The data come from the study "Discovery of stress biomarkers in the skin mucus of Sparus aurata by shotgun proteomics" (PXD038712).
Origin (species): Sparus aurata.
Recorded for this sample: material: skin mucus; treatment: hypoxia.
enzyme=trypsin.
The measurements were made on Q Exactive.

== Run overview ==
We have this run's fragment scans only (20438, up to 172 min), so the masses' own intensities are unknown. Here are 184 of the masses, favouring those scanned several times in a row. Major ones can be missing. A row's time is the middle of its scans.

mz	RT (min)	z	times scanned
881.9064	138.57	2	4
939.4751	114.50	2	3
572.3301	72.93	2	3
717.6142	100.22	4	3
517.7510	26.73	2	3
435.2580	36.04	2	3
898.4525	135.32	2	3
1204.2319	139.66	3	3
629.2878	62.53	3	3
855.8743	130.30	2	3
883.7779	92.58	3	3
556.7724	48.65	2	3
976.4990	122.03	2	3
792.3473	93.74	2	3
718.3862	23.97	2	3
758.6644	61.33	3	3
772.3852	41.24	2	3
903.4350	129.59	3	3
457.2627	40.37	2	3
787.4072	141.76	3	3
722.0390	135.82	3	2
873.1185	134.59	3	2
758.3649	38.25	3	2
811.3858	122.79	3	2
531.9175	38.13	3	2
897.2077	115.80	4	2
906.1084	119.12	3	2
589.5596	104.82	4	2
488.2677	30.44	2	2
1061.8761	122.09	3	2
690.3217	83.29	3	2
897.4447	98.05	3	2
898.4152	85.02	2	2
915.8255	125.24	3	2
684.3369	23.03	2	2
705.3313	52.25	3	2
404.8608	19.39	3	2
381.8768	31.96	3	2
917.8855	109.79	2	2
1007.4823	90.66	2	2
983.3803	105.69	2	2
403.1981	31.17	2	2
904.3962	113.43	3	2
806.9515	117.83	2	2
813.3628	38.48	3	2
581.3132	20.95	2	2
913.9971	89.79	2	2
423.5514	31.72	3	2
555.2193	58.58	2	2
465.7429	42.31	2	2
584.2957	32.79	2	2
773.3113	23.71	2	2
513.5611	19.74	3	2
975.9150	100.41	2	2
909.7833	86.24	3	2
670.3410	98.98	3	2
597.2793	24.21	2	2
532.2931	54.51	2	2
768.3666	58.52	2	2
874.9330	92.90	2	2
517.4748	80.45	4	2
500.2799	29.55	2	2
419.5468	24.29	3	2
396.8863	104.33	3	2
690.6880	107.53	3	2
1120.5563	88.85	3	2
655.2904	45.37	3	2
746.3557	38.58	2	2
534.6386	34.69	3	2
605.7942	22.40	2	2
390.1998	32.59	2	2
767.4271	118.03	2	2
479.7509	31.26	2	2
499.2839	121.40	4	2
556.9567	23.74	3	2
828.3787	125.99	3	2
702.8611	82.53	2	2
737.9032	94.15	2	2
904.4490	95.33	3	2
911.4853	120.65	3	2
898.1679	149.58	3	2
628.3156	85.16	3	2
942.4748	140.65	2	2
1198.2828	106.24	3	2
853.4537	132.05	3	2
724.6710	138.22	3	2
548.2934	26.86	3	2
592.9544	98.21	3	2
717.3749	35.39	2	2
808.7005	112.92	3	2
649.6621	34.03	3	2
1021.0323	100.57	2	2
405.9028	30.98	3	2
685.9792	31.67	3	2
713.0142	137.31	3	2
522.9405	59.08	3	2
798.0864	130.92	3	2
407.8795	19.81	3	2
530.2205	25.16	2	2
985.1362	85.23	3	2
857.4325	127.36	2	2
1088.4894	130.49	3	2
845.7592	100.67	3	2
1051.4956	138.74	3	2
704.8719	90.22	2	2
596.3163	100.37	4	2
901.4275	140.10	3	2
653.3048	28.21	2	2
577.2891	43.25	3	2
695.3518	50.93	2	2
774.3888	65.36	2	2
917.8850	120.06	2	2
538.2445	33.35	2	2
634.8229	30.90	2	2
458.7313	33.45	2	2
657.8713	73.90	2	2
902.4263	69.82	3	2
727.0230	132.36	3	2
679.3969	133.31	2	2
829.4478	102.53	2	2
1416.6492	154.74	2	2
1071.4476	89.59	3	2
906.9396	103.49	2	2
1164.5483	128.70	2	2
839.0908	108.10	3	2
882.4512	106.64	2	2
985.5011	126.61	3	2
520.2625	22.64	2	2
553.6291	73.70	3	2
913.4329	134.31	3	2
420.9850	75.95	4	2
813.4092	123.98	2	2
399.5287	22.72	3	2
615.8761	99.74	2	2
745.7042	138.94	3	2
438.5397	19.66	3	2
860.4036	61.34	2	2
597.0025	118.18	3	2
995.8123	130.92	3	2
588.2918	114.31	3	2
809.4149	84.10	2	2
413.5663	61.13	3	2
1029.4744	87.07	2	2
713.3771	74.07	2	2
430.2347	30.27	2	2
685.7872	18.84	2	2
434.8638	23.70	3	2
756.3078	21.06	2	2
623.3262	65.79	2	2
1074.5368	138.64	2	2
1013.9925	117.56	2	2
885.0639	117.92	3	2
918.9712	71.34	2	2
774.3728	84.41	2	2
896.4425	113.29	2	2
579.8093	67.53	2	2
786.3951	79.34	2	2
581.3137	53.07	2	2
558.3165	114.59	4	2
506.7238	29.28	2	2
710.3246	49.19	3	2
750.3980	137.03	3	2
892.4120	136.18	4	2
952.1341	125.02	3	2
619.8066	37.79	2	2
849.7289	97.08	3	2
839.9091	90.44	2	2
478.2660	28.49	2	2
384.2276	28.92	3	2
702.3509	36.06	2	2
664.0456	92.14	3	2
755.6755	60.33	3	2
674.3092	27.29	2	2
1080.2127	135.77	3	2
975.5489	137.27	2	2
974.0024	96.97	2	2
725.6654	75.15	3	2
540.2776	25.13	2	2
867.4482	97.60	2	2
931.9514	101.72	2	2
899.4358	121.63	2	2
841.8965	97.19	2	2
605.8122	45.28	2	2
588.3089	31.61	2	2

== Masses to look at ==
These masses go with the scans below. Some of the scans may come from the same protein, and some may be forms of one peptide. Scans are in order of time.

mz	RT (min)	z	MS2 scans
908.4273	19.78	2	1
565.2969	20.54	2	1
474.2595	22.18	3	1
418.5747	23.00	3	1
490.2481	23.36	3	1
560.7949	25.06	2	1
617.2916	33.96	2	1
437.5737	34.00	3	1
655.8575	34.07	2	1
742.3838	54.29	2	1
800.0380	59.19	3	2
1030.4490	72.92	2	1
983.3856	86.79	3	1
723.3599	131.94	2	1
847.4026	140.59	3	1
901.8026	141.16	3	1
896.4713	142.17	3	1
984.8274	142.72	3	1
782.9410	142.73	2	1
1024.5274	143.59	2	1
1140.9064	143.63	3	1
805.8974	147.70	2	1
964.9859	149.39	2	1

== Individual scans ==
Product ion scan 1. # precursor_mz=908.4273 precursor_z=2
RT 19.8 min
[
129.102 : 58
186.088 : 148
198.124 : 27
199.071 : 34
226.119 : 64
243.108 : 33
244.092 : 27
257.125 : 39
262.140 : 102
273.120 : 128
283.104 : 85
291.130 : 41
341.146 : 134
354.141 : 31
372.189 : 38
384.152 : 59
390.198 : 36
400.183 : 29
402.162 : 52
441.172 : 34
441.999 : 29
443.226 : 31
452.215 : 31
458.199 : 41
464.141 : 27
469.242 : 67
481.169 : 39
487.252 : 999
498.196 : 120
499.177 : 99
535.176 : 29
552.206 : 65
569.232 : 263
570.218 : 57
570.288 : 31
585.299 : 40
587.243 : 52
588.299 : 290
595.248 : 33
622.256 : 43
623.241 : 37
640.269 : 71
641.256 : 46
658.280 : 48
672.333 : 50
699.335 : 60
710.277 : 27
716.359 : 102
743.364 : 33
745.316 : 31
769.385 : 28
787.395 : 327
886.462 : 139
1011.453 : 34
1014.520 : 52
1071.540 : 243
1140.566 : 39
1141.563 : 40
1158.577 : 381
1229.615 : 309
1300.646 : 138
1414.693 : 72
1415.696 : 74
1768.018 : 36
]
Peak annotations: 262.140: y2 | 390.198: y3 | 487.252: y4 | 588.299: y5 | 716.359: y6 | 787.395: y7 | 886.462: y8 | 1014.520: y9 | 1071.540: y10 | 1158.577: y11 | 1229.615: y12 | 1300.646: y13 | 1414.693: y14 | 402.162: b4 | 587.243: b6 | 658.280: b7 | 745.316: b8 | 129.102: y1-H2O | 372.189: y3-H2O | 469.242: y4-H2O | 570.288: y5-H2O | 699.335: y6-NH3 | 769.385: y7-H2O | 1140.566: y11-H2O | 199.071: b2-H2O | 384.152: b4-H2O | 498.196: b5-H2O | 499.177: b5-NH3 | 569.232: b6-H2O | 570.218: b6-NH3 | 640.269: b7-H2O | 641.256: b7-NH3 | 1011.453: b11-H2O | 186.088: int(GQ) | 198.124: int(PQ-CO) | 226.119: int(PQ) | 243.108: int(QN) | 244.092: int(QD) | 257.125: int(NAA) | 273.120: int(SGQ) | 341.146: int(PQD) | 1141.563: y11-H2O M+1 | 1415.696: y14 M+1
Proposed peptide: ESGQNAASGQVAQTPQDK
Confidence: firm
Next best: -
From: S100 calcium binding protein U (s100u, A0A671UU33)

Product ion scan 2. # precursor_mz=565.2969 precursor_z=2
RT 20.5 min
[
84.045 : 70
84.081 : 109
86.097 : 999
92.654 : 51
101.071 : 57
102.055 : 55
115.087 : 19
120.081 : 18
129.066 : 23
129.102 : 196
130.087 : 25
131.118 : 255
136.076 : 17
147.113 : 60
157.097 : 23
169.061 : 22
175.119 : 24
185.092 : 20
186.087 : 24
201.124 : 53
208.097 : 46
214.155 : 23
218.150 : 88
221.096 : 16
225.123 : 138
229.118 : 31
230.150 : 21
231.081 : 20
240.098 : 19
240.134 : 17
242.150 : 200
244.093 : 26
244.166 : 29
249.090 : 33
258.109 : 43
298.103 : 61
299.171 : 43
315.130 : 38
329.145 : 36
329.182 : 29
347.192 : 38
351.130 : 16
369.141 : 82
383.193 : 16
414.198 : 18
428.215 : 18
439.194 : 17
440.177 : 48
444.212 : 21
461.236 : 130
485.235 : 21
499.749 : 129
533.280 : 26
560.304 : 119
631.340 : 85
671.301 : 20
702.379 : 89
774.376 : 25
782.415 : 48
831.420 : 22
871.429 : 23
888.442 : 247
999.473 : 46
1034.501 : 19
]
Peak annotations: 147.113: y1 | 218.150: y2 | 347.192: y3 | 461.236: y4 | 560.304: y5 | 631.340: y6 | 702.379: y7 | 831.420: y8 | 888.442: y9 | 242.150: b2 | 299.171: b3 | 428.215: b4 | 129.102: y1-H2O | 130.087: y1-NH3 | 201.124: y2-NH3 | 329.182: y3-H2O | 444.212: y4-NH3 | 999.473: y10-NH3 | 499.749: y10-H2O++ | 225.123: b2-NH3 | 214.155: a2 | 186.087: int(QG) | 240.098: int(GEA-H2O) | 244.093: int(NE) | 258.109: int(GEA) | 315.130: int(QGE) | 329.145: int(GEAA) | 414.198: int(AVNE) | 84.045: imm(E-H2O) | 84.081: imm(K-NH3) | 86.097: imm(L/I) | 101.071: imm(Q) | 102.055: imm(E)
Proposed peptide: IQGEAAVNEAK
Confidence: firm
Next best: -
From: Major vault protein (MVP, A0A671WGR6)

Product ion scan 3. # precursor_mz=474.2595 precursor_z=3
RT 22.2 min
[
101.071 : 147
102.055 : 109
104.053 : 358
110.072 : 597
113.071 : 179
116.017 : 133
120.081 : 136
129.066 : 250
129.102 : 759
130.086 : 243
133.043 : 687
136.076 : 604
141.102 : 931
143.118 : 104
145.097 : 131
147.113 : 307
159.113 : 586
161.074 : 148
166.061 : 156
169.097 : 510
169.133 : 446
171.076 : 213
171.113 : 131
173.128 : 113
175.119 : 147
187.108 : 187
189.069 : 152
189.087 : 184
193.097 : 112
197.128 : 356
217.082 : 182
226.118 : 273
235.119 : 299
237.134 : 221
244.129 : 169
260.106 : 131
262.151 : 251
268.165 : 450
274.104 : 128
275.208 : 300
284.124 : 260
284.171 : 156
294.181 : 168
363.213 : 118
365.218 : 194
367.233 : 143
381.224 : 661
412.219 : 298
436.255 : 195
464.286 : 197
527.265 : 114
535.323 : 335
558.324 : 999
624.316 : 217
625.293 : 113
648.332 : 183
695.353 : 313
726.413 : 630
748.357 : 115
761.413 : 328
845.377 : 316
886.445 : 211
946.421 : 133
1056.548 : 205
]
Peak annotations: 147.113: y1 | 275.208: y2 | 558.324: y5 | 726.413: y7 | 886.445: y8 | 1056.548: y10 | 169.097: b2 | 365.218: b4 | 436.255: b5 | 535.323: b6 | 695.353: b7 | 129.102: y1-H2O | 130.086: y1-NH3 | 187.108: y3-NH3++ | 141.102: a2 | 268.165: int(PVA) | 284.124: int(PAD) | 294.181: int(PPV) | 367.233: int(PVAV) | 412.219: int(PADK) | 464.286: int(PPVAV) | 527.265: int(PVAVC[Carbamidomethyl]) | 624.316: int(PPVAVC[Carbamidomethyl]) | 133.043: imm(C(cam))
Proposed peptide: APPVAVC[Carbamidomethyl]PAPADKK
Confidence: firm
Next best: -
From: Calpastatin (cast, A0A671UB68)

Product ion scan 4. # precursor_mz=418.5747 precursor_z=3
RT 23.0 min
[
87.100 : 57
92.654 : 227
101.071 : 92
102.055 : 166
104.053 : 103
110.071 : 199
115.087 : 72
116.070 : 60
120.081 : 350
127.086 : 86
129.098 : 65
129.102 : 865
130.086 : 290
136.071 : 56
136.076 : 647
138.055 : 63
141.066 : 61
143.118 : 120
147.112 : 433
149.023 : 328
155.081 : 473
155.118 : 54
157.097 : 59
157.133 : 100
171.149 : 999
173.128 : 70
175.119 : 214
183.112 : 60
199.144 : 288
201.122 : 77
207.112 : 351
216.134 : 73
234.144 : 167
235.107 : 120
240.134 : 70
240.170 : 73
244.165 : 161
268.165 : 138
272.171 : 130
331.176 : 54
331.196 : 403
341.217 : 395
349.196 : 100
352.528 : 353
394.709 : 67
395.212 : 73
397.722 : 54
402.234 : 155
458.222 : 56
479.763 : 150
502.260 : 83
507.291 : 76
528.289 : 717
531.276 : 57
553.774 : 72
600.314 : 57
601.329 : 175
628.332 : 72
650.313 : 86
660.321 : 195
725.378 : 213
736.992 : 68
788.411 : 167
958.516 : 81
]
Peak annotations: 147.112: y1 | 234.144: y2 | 331.196: y3 | 402.234: y4 | 531.276: y5 | 660.321: y6 | 788.411: y7 | 394.709: y7++ | 958.516: y9 | 479.763: y9++ | 528.289: y10++ | 352.528: y10+++ | 199.144: b2 | 129.102: y1-H2O | 130.086: y1-NH3 | 216.134: y2-H2O | 157.097: y3-H2O++ | 171.149: a2 | 268.165: int(PGI) | 458.222: int(KEEA) | 102.055: imm(E)
Proposed peptide: VVPGIKEEAPSK
Confidence: firm
Next best: -
From: MAGUK p55 scaffold protein 7a (MPP7, A0A671YN75)

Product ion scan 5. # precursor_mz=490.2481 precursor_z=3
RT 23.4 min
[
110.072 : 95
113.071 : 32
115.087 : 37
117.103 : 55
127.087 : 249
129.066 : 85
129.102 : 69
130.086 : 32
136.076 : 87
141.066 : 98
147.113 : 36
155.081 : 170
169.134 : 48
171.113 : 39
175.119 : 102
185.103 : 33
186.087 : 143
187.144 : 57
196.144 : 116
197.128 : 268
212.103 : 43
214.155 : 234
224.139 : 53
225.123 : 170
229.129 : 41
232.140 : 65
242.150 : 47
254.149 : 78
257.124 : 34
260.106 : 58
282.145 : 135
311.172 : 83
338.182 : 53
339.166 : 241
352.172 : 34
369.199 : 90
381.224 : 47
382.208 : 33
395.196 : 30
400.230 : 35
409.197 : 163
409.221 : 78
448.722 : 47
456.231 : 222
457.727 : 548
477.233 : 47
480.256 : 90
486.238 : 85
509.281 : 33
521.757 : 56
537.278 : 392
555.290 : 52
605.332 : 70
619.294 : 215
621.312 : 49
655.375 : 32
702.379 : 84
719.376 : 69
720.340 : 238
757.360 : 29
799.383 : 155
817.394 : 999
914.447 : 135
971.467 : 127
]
Peak annotations: 175.119: y1 | 232.140: y2 | 338.182: y7++ | 129.066: b2 | 257.124: b3 | 229.129: a3
Proposed peptide: GAQGPPGATGFPGAAGR
Confidence: good
Next best: -
From: Collagen type II alpha 1 chain (A0A671YB39)

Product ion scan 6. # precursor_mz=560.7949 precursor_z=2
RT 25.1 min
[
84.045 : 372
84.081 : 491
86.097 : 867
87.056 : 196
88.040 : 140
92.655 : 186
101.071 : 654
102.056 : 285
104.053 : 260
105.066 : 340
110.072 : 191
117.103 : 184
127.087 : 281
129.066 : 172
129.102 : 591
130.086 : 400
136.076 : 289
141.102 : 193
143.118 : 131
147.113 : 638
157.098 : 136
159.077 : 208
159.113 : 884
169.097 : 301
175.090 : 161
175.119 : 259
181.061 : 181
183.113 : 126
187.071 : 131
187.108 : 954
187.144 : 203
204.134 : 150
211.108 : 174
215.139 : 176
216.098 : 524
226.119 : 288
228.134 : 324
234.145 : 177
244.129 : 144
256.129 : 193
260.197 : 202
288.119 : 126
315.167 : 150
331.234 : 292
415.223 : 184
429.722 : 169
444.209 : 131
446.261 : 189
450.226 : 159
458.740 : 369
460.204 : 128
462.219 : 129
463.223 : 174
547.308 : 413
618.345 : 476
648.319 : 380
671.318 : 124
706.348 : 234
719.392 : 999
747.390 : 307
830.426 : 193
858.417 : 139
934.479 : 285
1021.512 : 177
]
Peak annotations: 147.113: y1 | 260.197: y2 | 331.234: y3 | 446.261: y4 | 547.308: y5 | 618.345: y6 | 719.392: y7 | 934.479: y9 | 1021.512: y10 | 187.108: b2 | 129.102: y1-H2O | 130.086: y1-NH3 | 830.426: y8-NH3 | 415.223: y8-H2O++ | 458.740: y9-H2O++ | 169.097: b2-H2O | 256.129: b3-H2O | 159.113: a2 | 159.077: int(DA-CO) | 187.071: int(DA) | 216.098: int(SQ) | 288.119: int(ATD) | 84.045: imm(Q-NH3) | 84.081: imm(K-NH3) | 86.097: imm(L/I) | 88.040: imm(D) | 101.071: imm(Q)
Proposed peptide: VSSQTATDALK
Confidence: firm
Next best: -
From: poly(ADP-ribose) glycohydrolase (PARG, A0A671Y3X9)

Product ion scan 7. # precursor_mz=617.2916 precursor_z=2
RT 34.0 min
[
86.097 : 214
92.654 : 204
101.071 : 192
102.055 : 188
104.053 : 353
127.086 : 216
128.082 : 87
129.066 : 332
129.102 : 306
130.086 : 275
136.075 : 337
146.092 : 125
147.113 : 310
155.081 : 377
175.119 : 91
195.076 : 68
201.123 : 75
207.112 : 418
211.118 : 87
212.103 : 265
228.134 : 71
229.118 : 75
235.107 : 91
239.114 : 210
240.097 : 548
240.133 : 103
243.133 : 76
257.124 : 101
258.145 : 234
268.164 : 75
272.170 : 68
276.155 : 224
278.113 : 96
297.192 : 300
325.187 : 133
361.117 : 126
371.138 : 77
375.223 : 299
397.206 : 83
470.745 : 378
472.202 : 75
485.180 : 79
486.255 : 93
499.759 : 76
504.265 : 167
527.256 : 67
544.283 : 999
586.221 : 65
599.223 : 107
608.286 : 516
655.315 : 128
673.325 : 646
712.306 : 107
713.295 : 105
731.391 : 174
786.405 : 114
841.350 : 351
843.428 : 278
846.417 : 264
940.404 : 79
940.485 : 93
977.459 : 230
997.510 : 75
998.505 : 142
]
Peak annotations: 147.113: y1 | 276.155: y2 | 375.223: y3 | 504.265: y4 | 731.391: y6 | 846.417: y7 | 977.459: y8 | 257.124: b2 | 129.102: y1-H2O | 130.086: y1-NH3 | 258.145: y2-H2O | 486.255: y4-H2O | 239.114: b2-H2O | 240.097: b2-NH3 | 371.138: b3-NH3 | 485.180: b4-H2O | 599.223: b5-H2O | 712.306: b6-H2O | 713.295: b6-NH3 | 841.350: b7-H2O | 101.071: a1 | 608.286: parent-H2O++ | 201.123: int(EV-CO) | 228.134: int(NL) | 229.118: int(EV) | 243.133: int(LE) | 361.117: int(MDN) | 472.202: int(DNLE) | 86.097: imm(L/I) | 102.055: imm(E) | 104.053: imm(M)
Proposed peptide: QQMDNLEVEK
Confidence: firm
Next best: -
From: Major vault protein (MVP, A0A671WGR6)
Further peaks fit a co-eluting peptide: AYGPGIEPTGNR, charge 2, m/z 616.31; its peaks: 175.119: y1 | 235.107: b2 | 544.283: y5 | 673.325: y6 | 786.405: y7 | 843.428: y8 | 940.485: y9 | 997.510: y10

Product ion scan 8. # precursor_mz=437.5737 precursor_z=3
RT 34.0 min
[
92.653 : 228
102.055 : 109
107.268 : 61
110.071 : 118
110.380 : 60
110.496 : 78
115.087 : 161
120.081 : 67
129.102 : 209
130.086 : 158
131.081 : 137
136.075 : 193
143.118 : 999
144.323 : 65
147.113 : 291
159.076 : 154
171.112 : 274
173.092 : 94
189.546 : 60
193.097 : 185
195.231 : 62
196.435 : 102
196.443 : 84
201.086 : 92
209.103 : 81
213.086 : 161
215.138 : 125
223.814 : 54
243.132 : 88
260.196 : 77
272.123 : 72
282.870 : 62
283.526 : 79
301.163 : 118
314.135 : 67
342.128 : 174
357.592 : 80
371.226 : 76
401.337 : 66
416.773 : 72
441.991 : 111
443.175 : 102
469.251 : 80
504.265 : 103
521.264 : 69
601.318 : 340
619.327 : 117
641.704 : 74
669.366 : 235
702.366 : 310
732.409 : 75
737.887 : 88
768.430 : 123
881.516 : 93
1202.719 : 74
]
Peak annotations: 147.113: y1 | 469.251: y4 | 669.366: y6 | 768.430: y7 | 881.516: y8 | 159.076: b2 | 129.102: y1-H2O | 130.086: y1-NH3 | 131.081: a2 | 102.055: imm(E) | 110.071: imm(H)
Proposed peptide: ASAAELVSINHAK
Confidence: firm
Next best: -
From: Si:ch211-210b2.2 (LOC115569421, A0A671TIB5)

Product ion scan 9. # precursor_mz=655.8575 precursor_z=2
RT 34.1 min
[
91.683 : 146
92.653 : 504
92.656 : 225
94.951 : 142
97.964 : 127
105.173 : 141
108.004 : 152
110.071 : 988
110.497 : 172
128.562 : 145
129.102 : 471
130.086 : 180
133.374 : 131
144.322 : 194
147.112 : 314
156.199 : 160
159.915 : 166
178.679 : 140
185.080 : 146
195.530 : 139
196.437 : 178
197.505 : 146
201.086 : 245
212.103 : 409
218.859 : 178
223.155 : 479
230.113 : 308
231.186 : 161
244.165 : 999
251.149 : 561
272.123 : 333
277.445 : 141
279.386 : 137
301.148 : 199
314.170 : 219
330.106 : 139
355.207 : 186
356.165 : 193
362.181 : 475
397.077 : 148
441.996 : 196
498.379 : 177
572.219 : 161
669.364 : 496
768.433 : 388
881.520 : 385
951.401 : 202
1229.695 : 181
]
The same neutral mass as scan 8, in a different charge state and at about the same time. The peaks in common include that scan's y1, y6, y7 and y8.
Peak annotations: 147.112: y1 | 355.207: y3 | 669.364: y6 | 768.433: y7 | 881.520: y8 | 230.113: b3 | 301.148: b4 | 129.102: y1-H2O | 130.086: y1-NH3 | 212.103: b3-H2O | 272.123: int(AAE) | 314.170: int(AEL) | 110.071: imm(H)
Proposed peptide: ASAAELVSINHAK
Confidence: firm
Next best: -
From: Si:ch211-210b2.2 (LOC115569421, A0A671TIB5)

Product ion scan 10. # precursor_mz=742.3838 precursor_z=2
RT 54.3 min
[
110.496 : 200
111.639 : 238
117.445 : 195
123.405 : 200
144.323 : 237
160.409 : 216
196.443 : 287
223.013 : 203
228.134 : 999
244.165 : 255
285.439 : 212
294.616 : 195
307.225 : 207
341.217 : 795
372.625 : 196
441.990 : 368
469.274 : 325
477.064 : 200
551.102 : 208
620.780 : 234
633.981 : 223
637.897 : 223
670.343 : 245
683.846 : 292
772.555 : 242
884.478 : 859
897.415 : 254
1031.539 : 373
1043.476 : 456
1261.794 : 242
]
Peak annotations: 244.165: y2 | 341.217: y3 | 228.134: b2
Proposed peptide: LNQFMISPPDPPK
Confidence: tentative
Next best: VQLVQDEAMGPAPK with an M+1 precursor (speculative)
From: Ig-like domain-containing protein (A0A671TE90), if the peptide is right

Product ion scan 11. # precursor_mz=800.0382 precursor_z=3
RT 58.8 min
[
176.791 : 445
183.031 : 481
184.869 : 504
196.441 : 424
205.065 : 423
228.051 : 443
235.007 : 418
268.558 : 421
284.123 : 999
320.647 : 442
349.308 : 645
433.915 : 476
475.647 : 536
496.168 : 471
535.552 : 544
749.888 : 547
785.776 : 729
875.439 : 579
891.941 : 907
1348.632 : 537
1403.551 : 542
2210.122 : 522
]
Peak annotations: 875.439: y7 | 749.888: y14++ | 205.065: b2
Proposed peptide: GM[Oxidation]EPADPDAPVLAAGDPERTNMK
Confidence: tentative
Next best: -
From: Uncharacterized oxidoreductase YjmC-like (LOC115587339, A0A671UD72), if the peptide is right

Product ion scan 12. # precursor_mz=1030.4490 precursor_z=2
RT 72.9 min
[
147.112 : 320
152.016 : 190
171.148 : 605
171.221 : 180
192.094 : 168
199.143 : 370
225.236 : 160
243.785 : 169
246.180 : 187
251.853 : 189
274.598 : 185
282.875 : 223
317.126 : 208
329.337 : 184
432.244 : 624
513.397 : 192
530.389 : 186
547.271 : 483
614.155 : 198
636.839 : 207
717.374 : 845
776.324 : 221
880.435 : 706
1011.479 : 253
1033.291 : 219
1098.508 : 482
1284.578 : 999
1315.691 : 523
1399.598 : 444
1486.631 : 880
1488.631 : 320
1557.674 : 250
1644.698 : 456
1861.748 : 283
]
Peak annotations: 147.112: y1 | 246.180: y2 | 432.244: y4 | 547.271: y5 | 717.374: y7 | 880.435: y8 | 1011.479: y9 | 1098.508: y10 | 1284.578: y12 | 1399.598: y13 | 1486.631: y14 | 1557.674: y15 | 1644.698: y16 | 1861.748: y18 | 199.143: b2 | 776.324: b8 | 171.148: a2 | 317.126: int(VGC[Carbamidomethyl])
Proposed peptide: VVGC[Carbamidomethyl]SASDGESMYGLDGEVK
Confidence: firm
Next best: -
From: MHC class II alpha antigen (Spau-DAA, Q4U1C0)

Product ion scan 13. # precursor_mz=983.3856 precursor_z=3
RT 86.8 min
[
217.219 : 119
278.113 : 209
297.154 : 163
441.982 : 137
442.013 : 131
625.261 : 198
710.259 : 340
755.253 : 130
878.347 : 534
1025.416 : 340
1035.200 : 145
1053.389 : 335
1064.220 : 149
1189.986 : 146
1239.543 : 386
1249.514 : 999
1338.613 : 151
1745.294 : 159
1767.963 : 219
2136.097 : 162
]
Peak annotations: 710.259: y5 | 1053.389: y8 | 1249.514: y10 | 625.261: y10++ | 278.113: b2
Proposed peptide: YNNYGC[Carbamidomethyl]YC[Carbamidomethyl]GFGGQGTPVDEVDQC[Carbamidomethyl]C[Carbamidomethyl]K
Confidence: tentative
Next best: -
From: a variant or close relative of Phospholipase A2 (LOC115582201, A0A671U4Y5), if the peptide is right
Further peaks fit a co-eluting peptide: GC[Carbamidomethyl]TM[Oxidation]YVTLFPC[Carbamidomethyl]NEC[Carbamidomethyl]AK, charge 2, m/z 983.91; its peaks: 878.347: y7 | 1025.416: y8 | 1239.543: y10 | 1338.613: y11

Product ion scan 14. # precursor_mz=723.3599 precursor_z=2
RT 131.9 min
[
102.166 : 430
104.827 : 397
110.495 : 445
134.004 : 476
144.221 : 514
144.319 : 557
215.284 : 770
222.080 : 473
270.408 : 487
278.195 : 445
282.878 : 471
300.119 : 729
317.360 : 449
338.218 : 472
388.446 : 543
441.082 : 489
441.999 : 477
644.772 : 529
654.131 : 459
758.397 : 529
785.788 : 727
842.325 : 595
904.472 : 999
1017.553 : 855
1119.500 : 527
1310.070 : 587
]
Peak annotations: 904.472: y8 | 1017.553: y9 | 300.119: b3
Proposed peptide: [Acetyl]-AEGELDVDSLISR
Confidence: good
Next best: -
From: Serine/threonine-protein phosphatase (LOC115589215, A0A671XRC1)

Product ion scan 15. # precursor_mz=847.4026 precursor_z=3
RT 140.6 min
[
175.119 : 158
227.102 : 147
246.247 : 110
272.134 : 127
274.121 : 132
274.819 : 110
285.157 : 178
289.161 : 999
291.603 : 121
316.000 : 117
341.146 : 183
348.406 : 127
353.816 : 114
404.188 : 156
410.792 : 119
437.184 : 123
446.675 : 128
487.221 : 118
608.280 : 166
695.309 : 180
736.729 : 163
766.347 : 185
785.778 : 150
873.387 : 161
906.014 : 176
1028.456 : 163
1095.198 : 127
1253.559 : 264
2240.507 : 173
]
Peak annotations: 175.119: y1 | 289.161: y2 | 404.188: y3 | 608.280: y5 | 695.309: y6 | 766.347: y7 | 1253.559: y11 | 285.157: b3 | 272.134: y2-NH3 | 873.387: b8-NH3 | 227.102: int(PE) | 341.146: int(NPE)
Proposed peptide: VANLGQC[Carbamidomethyl]FVAINPENFASGFN[Deamidated]NR
Confidence: good
Next best: -
From: Uncharacterized oxidoreductase YjmC-like (LOC115587339, A0A671UD72)

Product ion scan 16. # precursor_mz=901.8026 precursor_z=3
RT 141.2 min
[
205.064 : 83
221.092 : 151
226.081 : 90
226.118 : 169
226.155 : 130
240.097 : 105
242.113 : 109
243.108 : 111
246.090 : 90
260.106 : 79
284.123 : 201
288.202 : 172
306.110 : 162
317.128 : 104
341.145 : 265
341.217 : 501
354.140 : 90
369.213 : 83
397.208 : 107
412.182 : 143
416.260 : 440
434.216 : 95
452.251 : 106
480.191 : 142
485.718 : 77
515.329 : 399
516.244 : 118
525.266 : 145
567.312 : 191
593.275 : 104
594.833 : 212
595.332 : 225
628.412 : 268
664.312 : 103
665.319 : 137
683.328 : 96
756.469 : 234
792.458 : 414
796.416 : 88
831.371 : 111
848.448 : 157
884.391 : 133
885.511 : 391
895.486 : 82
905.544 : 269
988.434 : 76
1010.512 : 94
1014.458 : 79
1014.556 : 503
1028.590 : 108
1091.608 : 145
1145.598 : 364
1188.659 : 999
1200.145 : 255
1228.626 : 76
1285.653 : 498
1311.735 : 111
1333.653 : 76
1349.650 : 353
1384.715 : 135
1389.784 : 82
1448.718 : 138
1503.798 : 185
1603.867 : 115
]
Peak annotations: 341.217: y3 | 567.312: y5 | 792.458: y7 | 905.544: y8 | 1091.608: y10 | 1188.659: y11 | 594.833: y11++ | 1503.798: y14 | 306.110: b3 | 988.434: b10 | 226.155: y2-H2O | 452.251: y4-H2O | 242.113: b3-CH4SO | 284.123: int(PAD) | 341.145: int(PQD) | 369.213: int(SLPA) | 397.208: int(LPAD) | 412.182: int(PQDA) | 525.266: int(PQDAL) | 595.332: y11++ M+1
Proposed peptide: SAM[Oxidation]PQDALSALVDSLPADIPKPEPPK
Confidence: good
Next best: -
From: Calpastatin (cast, A0A671UB68)

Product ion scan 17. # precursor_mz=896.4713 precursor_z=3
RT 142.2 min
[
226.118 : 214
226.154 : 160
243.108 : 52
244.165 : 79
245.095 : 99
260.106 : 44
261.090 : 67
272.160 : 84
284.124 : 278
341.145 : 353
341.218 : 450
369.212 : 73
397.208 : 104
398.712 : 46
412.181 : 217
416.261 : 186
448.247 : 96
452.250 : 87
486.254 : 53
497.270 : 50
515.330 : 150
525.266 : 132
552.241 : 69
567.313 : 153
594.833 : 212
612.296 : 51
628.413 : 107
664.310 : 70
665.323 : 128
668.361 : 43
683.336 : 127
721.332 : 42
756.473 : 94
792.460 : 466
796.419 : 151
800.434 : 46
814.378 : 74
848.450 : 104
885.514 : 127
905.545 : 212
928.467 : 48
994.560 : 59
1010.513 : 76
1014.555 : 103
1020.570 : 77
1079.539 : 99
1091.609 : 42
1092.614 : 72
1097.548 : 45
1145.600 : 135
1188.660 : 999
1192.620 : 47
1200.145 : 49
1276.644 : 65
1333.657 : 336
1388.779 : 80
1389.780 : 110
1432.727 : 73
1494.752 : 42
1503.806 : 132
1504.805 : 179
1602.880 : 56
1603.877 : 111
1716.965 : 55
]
Compared with scan 16, the neutral mass is about 15.99 Da lighter. Shared peaks include scan 16's y3, y5, y7, y8, y10, y11, y11++ and y14.
Peak annotations: 244.165: y2 | 341.218: y3 | 567.313: y5 | 792.460: y7 | 905.545: y8 | 1020.570: y9 | 1091.609: y10 | 1188.660: y11 | 594.833: y11++ | 1388.779: y13 | 1503.806: y14 | 1602.880: y15 | 814.378: b8 | 226.154: y2-H2O | 452.250: y4-H2O | 272.160: int(ALS) | 284.124: int(PAD) | 341.145: int(PQD) | 369.212: int(SLPA) | 397.208: int(LPAD) | 412.181: int(PQDA) | 525.266: int(PQDAL) | 612.296: int(PQDALS) | 1389.780: y13 M+1 | 1504.805: y14 M+1
Proposed peptide: SAMPQDALSALVDSLPADIPKPEPPK
Confidence: good
Next best: -
From: Calpastatin (cast, A0A671UB68)
Further peaks fit a co-eluting peptide: YGMQLAGYQNQVGMMEEQLVQLR, charge 3, m/z 896.10; its peaks: 416.261: y3 | 515.330: y4 | 628.413: y5 | 664.310: b6 | 721.332: b7 | 756.473: y6 | 885.514: y7 | 1014.555: y8 | 1145.600: y9 | 1276.644: y10 | 1333.657: y11 | 1432.727: y12

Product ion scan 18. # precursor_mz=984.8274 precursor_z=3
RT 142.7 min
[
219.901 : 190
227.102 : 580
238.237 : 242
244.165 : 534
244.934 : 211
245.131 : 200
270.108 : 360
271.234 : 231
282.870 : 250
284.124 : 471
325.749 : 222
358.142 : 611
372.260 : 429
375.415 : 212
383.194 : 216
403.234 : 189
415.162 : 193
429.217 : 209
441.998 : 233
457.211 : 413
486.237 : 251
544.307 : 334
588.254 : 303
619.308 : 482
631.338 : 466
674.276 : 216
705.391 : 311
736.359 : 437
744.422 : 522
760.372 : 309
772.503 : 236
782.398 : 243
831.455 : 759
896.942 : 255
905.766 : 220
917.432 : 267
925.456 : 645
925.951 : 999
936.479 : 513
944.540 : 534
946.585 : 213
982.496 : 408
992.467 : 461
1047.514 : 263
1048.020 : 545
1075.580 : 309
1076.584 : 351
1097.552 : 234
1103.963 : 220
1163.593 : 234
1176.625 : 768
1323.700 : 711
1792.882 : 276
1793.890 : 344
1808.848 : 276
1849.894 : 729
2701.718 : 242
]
Peak annotations: 244.165: y2 | 372.260: y3 | 544.307: y5 | 631.338: y6 | 744.422: y7 | 831.455: y8 | 944.540: y9 | 1075.580: y10 | 1176.625: y11 | 1323.700: y12 | 1792.882: y16 | 896.942: y16++ | 1849.894: y17 | 925.456: y17++ | 1047.514: y19++ | 403.234: b4 | 760.372: b7 | 270.108: int(GPD) | 284.124: int(GPE) | 358.142: int(PEM) | 383.194: int(LGPD) | 415.162: int(GPEM) | 457.211: int(PEMV) | 588.254: int(PEMVM) | 925.951: y17++ M+1 | 1048.020: y19++ M+1 | 1076.584: y10 M+1 | 1793.890: y16 M+1
Proposed peptide: VVFGPEMVMLGPDEQFTMLSLSGDKPK
Confidence: firm
Next best: -
From: Major vault protein (MVP, A0A671WGR6)

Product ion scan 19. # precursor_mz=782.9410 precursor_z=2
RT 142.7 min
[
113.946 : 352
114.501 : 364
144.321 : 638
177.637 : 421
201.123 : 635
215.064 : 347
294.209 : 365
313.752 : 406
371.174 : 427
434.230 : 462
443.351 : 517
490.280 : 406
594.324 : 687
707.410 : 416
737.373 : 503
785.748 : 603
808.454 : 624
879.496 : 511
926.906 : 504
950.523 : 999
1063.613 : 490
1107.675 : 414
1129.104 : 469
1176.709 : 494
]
Peak annotations: 594.324: y6 | 707.410: y7 | 808.454: y8 | 879.496: y9 | 950.523: y10 | 1063.613: y11 | 1176.709: y12 | 371.174: b4-H2O
Proposed peptide: MGLSLLAATIGGGLYK
Confidence: good
Next best: -
From: Si:ch211-210b2.2 (LOC115569421, A0A671TIB5)

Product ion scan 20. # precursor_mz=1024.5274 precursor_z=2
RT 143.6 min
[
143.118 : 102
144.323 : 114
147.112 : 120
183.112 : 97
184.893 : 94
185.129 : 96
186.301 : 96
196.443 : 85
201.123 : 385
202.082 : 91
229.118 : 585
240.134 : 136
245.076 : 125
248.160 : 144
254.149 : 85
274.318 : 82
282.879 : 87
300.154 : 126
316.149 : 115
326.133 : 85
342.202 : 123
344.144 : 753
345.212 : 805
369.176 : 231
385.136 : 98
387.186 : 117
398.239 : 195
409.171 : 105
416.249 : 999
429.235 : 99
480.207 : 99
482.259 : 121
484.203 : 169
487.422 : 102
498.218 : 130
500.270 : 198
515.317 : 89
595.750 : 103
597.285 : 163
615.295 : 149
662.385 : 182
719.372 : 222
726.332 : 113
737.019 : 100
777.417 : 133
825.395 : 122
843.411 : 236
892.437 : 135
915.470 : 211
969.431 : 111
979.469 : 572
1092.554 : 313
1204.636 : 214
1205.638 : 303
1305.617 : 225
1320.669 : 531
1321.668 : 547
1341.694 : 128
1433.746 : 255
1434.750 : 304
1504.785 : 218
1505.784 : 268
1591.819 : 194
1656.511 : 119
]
Peak annotations: 147.112: y1 | 248.160: y2 | 345.212: y3 | 416.249: y4 | 515.317: y5 | 662.385: y6 | 777.417: y7 | 892.437: y8 | 979.469: y9 | 1092.554: y10 | 1205.638: y11 | 1320.669: y12 | 1433.746: y13 | 1504.785: y14 | 1591.819: y15 | 229.118: b2 | 344.144: b3 | 615.295: b6 | 843.411: b8 | 398.239: y4-H2O | 326.133: b3-H2O | 597.285: b6-H2O | 825.395: b8-H2O | 201.123: a2 | 316.149: a3 | 185.129: int(AL) | 245.076: int(ED) | 300.154: int(ALD) | 342.202: int(LDL) | 387.186: int(DLSA) | 429.235: int(DLLS) | 1321.668: y12 M+1 | 1434.750: y13 M+1 | 1505.784: y14 M+1
Proposed peptide: VEDLSALDLLSDDFVAPTK
Confidence: firm
Next best: -
From: Calpastatin (cast, A0A671UB68)

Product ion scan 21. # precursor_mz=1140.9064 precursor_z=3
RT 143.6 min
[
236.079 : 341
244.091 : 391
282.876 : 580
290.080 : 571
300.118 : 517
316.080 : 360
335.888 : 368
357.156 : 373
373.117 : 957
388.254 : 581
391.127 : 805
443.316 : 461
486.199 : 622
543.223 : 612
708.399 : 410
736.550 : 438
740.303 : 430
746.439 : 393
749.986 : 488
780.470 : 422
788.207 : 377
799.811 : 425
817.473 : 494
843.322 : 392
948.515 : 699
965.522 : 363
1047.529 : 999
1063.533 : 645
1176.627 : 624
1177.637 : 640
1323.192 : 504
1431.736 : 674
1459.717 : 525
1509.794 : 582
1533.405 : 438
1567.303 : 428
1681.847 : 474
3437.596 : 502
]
Peak annotations: 388.254: y4 | 746.439: y8 | 817.473: y9 | 948.515: y10 | 1063.533: y11 | 1176.627: y12 | 1509.794: y15 | 1681.847: y17 | 1323.192: y27++ | 290.080: b2 | 391.127: b3 | 373.117: b3-H2O | 486.199: b4-H2O | 543.223: b5-H2O | 1177.637: y12 M+1
Proposed peptide: EC[Carbamidomethyl]TLGTNPISLAAPAKDGDSFVLDMATSAVALGK
Confidence: good
Next best: -
From: Uncharacterized oxidoreductase YjmC-like (LOC115587339, A0A671UD72)

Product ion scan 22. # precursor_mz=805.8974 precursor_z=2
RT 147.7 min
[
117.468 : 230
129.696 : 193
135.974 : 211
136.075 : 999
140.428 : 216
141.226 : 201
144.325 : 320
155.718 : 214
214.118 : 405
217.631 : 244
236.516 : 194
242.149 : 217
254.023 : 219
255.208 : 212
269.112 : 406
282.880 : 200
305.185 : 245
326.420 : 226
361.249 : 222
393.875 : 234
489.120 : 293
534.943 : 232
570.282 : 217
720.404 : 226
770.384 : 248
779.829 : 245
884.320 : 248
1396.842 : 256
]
Peak annotations: 269.112: y2 | 214.118: b2 | 570.282: b5 | 136.075: imm(Y)
Proposed peptide: VNVQEWLQLTMYS
Confidence: good
Next best: -
From: Calpain small 1a (capns1a, U5YQT2)

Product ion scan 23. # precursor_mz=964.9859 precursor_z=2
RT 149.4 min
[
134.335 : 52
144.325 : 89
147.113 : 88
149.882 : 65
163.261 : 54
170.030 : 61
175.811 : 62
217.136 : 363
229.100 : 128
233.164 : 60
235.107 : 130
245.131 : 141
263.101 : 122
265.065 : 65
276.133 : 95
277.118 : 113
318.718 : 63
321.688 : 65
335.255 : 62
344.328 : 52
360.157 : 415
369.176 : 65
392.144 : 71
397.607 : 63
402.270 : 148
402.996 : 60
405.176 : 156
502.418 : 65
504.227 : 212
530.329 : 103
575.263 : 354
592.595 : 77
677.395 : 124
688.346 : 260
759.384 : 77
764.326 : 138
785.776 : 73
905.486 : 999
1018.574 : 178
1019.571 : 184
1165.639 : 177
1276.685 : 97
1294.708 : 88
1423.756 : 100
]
Peak annotations: 147.113: y1 | 402.270: y4 | 530.329: y5 | 677.395: y6 | 905.486: y8 | 1018.574: y9 | 1165.639: y10 | 245.131: b2 | 360.157: b3 | 764.326: b6 | 217.136: a2 | 229.100: int(PM) | 235.107: int(DF-CO) | 263.101: int(DF) | 276.133: int(QF) | 277.118: int(FE) | 392.144: int(DFE) | 405.176: int(FEQ) | 504.227: int(PMFQ) | 575.263: int(PMFQA) | 688.346: int(PMFQAI) | 1019.571: y9 M+1
Proposed peptide: MLDFEQFLPMFQAIAK
Confidence: firm
Next best: -
From: EF-hand domain-containing protein (zgc:153867, A0A671X1Q3)

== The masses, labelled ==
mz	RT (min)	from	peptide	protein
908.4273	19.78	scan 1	ESGQNAASGQVAQTPQDK	s100u
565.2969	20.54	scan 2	IQGEAAVNEAK	MVP
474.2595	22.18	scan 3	APPVAVC[Carbamidomethyl]PAPADKK	cast
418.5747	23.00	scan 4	VVPGIKEEAPSK	MPP7
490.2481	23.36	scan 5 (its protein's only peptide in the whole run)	GAQGPPGATGFPGAAGR	Collagen type II alpha 1 chain (A0A671YB39) (rests on one peptide)
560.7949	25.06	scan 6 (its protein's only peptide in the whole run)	VSSQTATDALK	PARG (rests on one peptide)
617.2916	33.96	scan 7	QQMDNLEVEK	MVP
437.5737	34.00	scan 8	ASAAELVSINHAK	Si:ch211-210b2.2 (A0A671TIB5)
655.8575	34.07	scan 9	ASAAELVSINHAK	Si:ch211-210b2.2 (A0A671TIB5)
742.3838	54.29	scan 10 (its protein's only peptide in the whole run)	LNQFMISPPDPPK (uncertain)	Ig-like domain-containing protein (A0A671TE90), if the peptide is right (rests on one peptide)
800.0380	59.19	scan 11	GM[Oxidation]EPADPDAPVLAAGDPERTNMK (uncertain)	Uncharacterized oxidoreductase YjmC-like (A0A671UD72), if the peptide is right
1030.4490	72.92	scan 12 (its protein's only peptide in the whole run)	VVGC[Carbamidomethyl]SASDGESMYGLDGEVK	Spau-DAA (rests on one peptide)
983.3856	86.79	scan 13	YNNYGC[Carbamidomethyl]YC[Carbamidomethyl]GFGGQGTPVDEVDQC[Carbamidomethyl]C[Carbamidomethyl]K (uncertain)	a variant or close relative of Phospholipase A2 (A0A671U4Y5), if the peptide is right
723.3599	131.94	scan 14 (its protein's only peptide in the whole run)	[Acetyl]-AEGELDVDSLISR	Serine/threonine-protein phosphatase (A0A671XRC1) (rests on one peptide)
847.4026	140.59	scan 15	VANLGQC[Carbamidomethyl]FVAINPENFASGFN[Deamidated]NR	Uncharacterized oxidoreductase YjmC-like (A0A671UD72)
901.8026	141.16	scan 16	SAM[Oxidation]PQDALSALVDSLPADIPKPEPPK	cast
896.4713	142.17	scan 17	SAMPQDALSALVDSLPADIPKPEPPK	cast
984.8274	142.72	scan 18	VVFGPEMVMLGPDEQFTMLSLSGDKPK	MVP
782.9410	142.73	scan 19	MGLSLLAATIGGGLYK	Si:ch211-210b2.2 (A0A671TIB5)
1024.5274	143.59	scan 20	VEDLSALDLLSDDFVAPTK	cast
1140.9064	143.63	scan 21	EC[Carbamidomethyl]TLGTNPISLAAPAKDGDSFVLDMATSAVALGK	Uncharacterized oxidoreductase YjmC-like (A0A671UD72)
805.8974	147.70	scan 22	VNVQEWLQLTMYS	capns1a
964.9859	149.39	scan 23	MLDFEQFLPMFQAIAK	EF-hand domain-containing protein (A0A671X1Q3)

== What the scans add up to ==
- Scans 2, 7 and 18: 3 peptides of Major vault protein (MVP, A0A671WGR6). These scans cover residues 511-537, 756-766 and 795-804 of its 882 residues.
- Scans 3, 16, 17 and 20: 3 peptides of Calpastatin (cast, A0A671UB68). These scans cover residues 360-385, 459-472 and 649-667 of its 1045 residues.
- Scans 8, 9 and 19: 2 peptides of Si:ch211-210b2.2 (LOC115569421, A0A671TIB5). These scans cover residues 393-408 and 739-751 of its 918 residues.
- Scans 15 and 21: 2 peptides of Uncharacterized oxidoreductase YjmC-like (LOC115587339, A0A671UD72). These scans cover residues 154-187 and 269-291 of its 362 residues. Scan 11 may belong here too.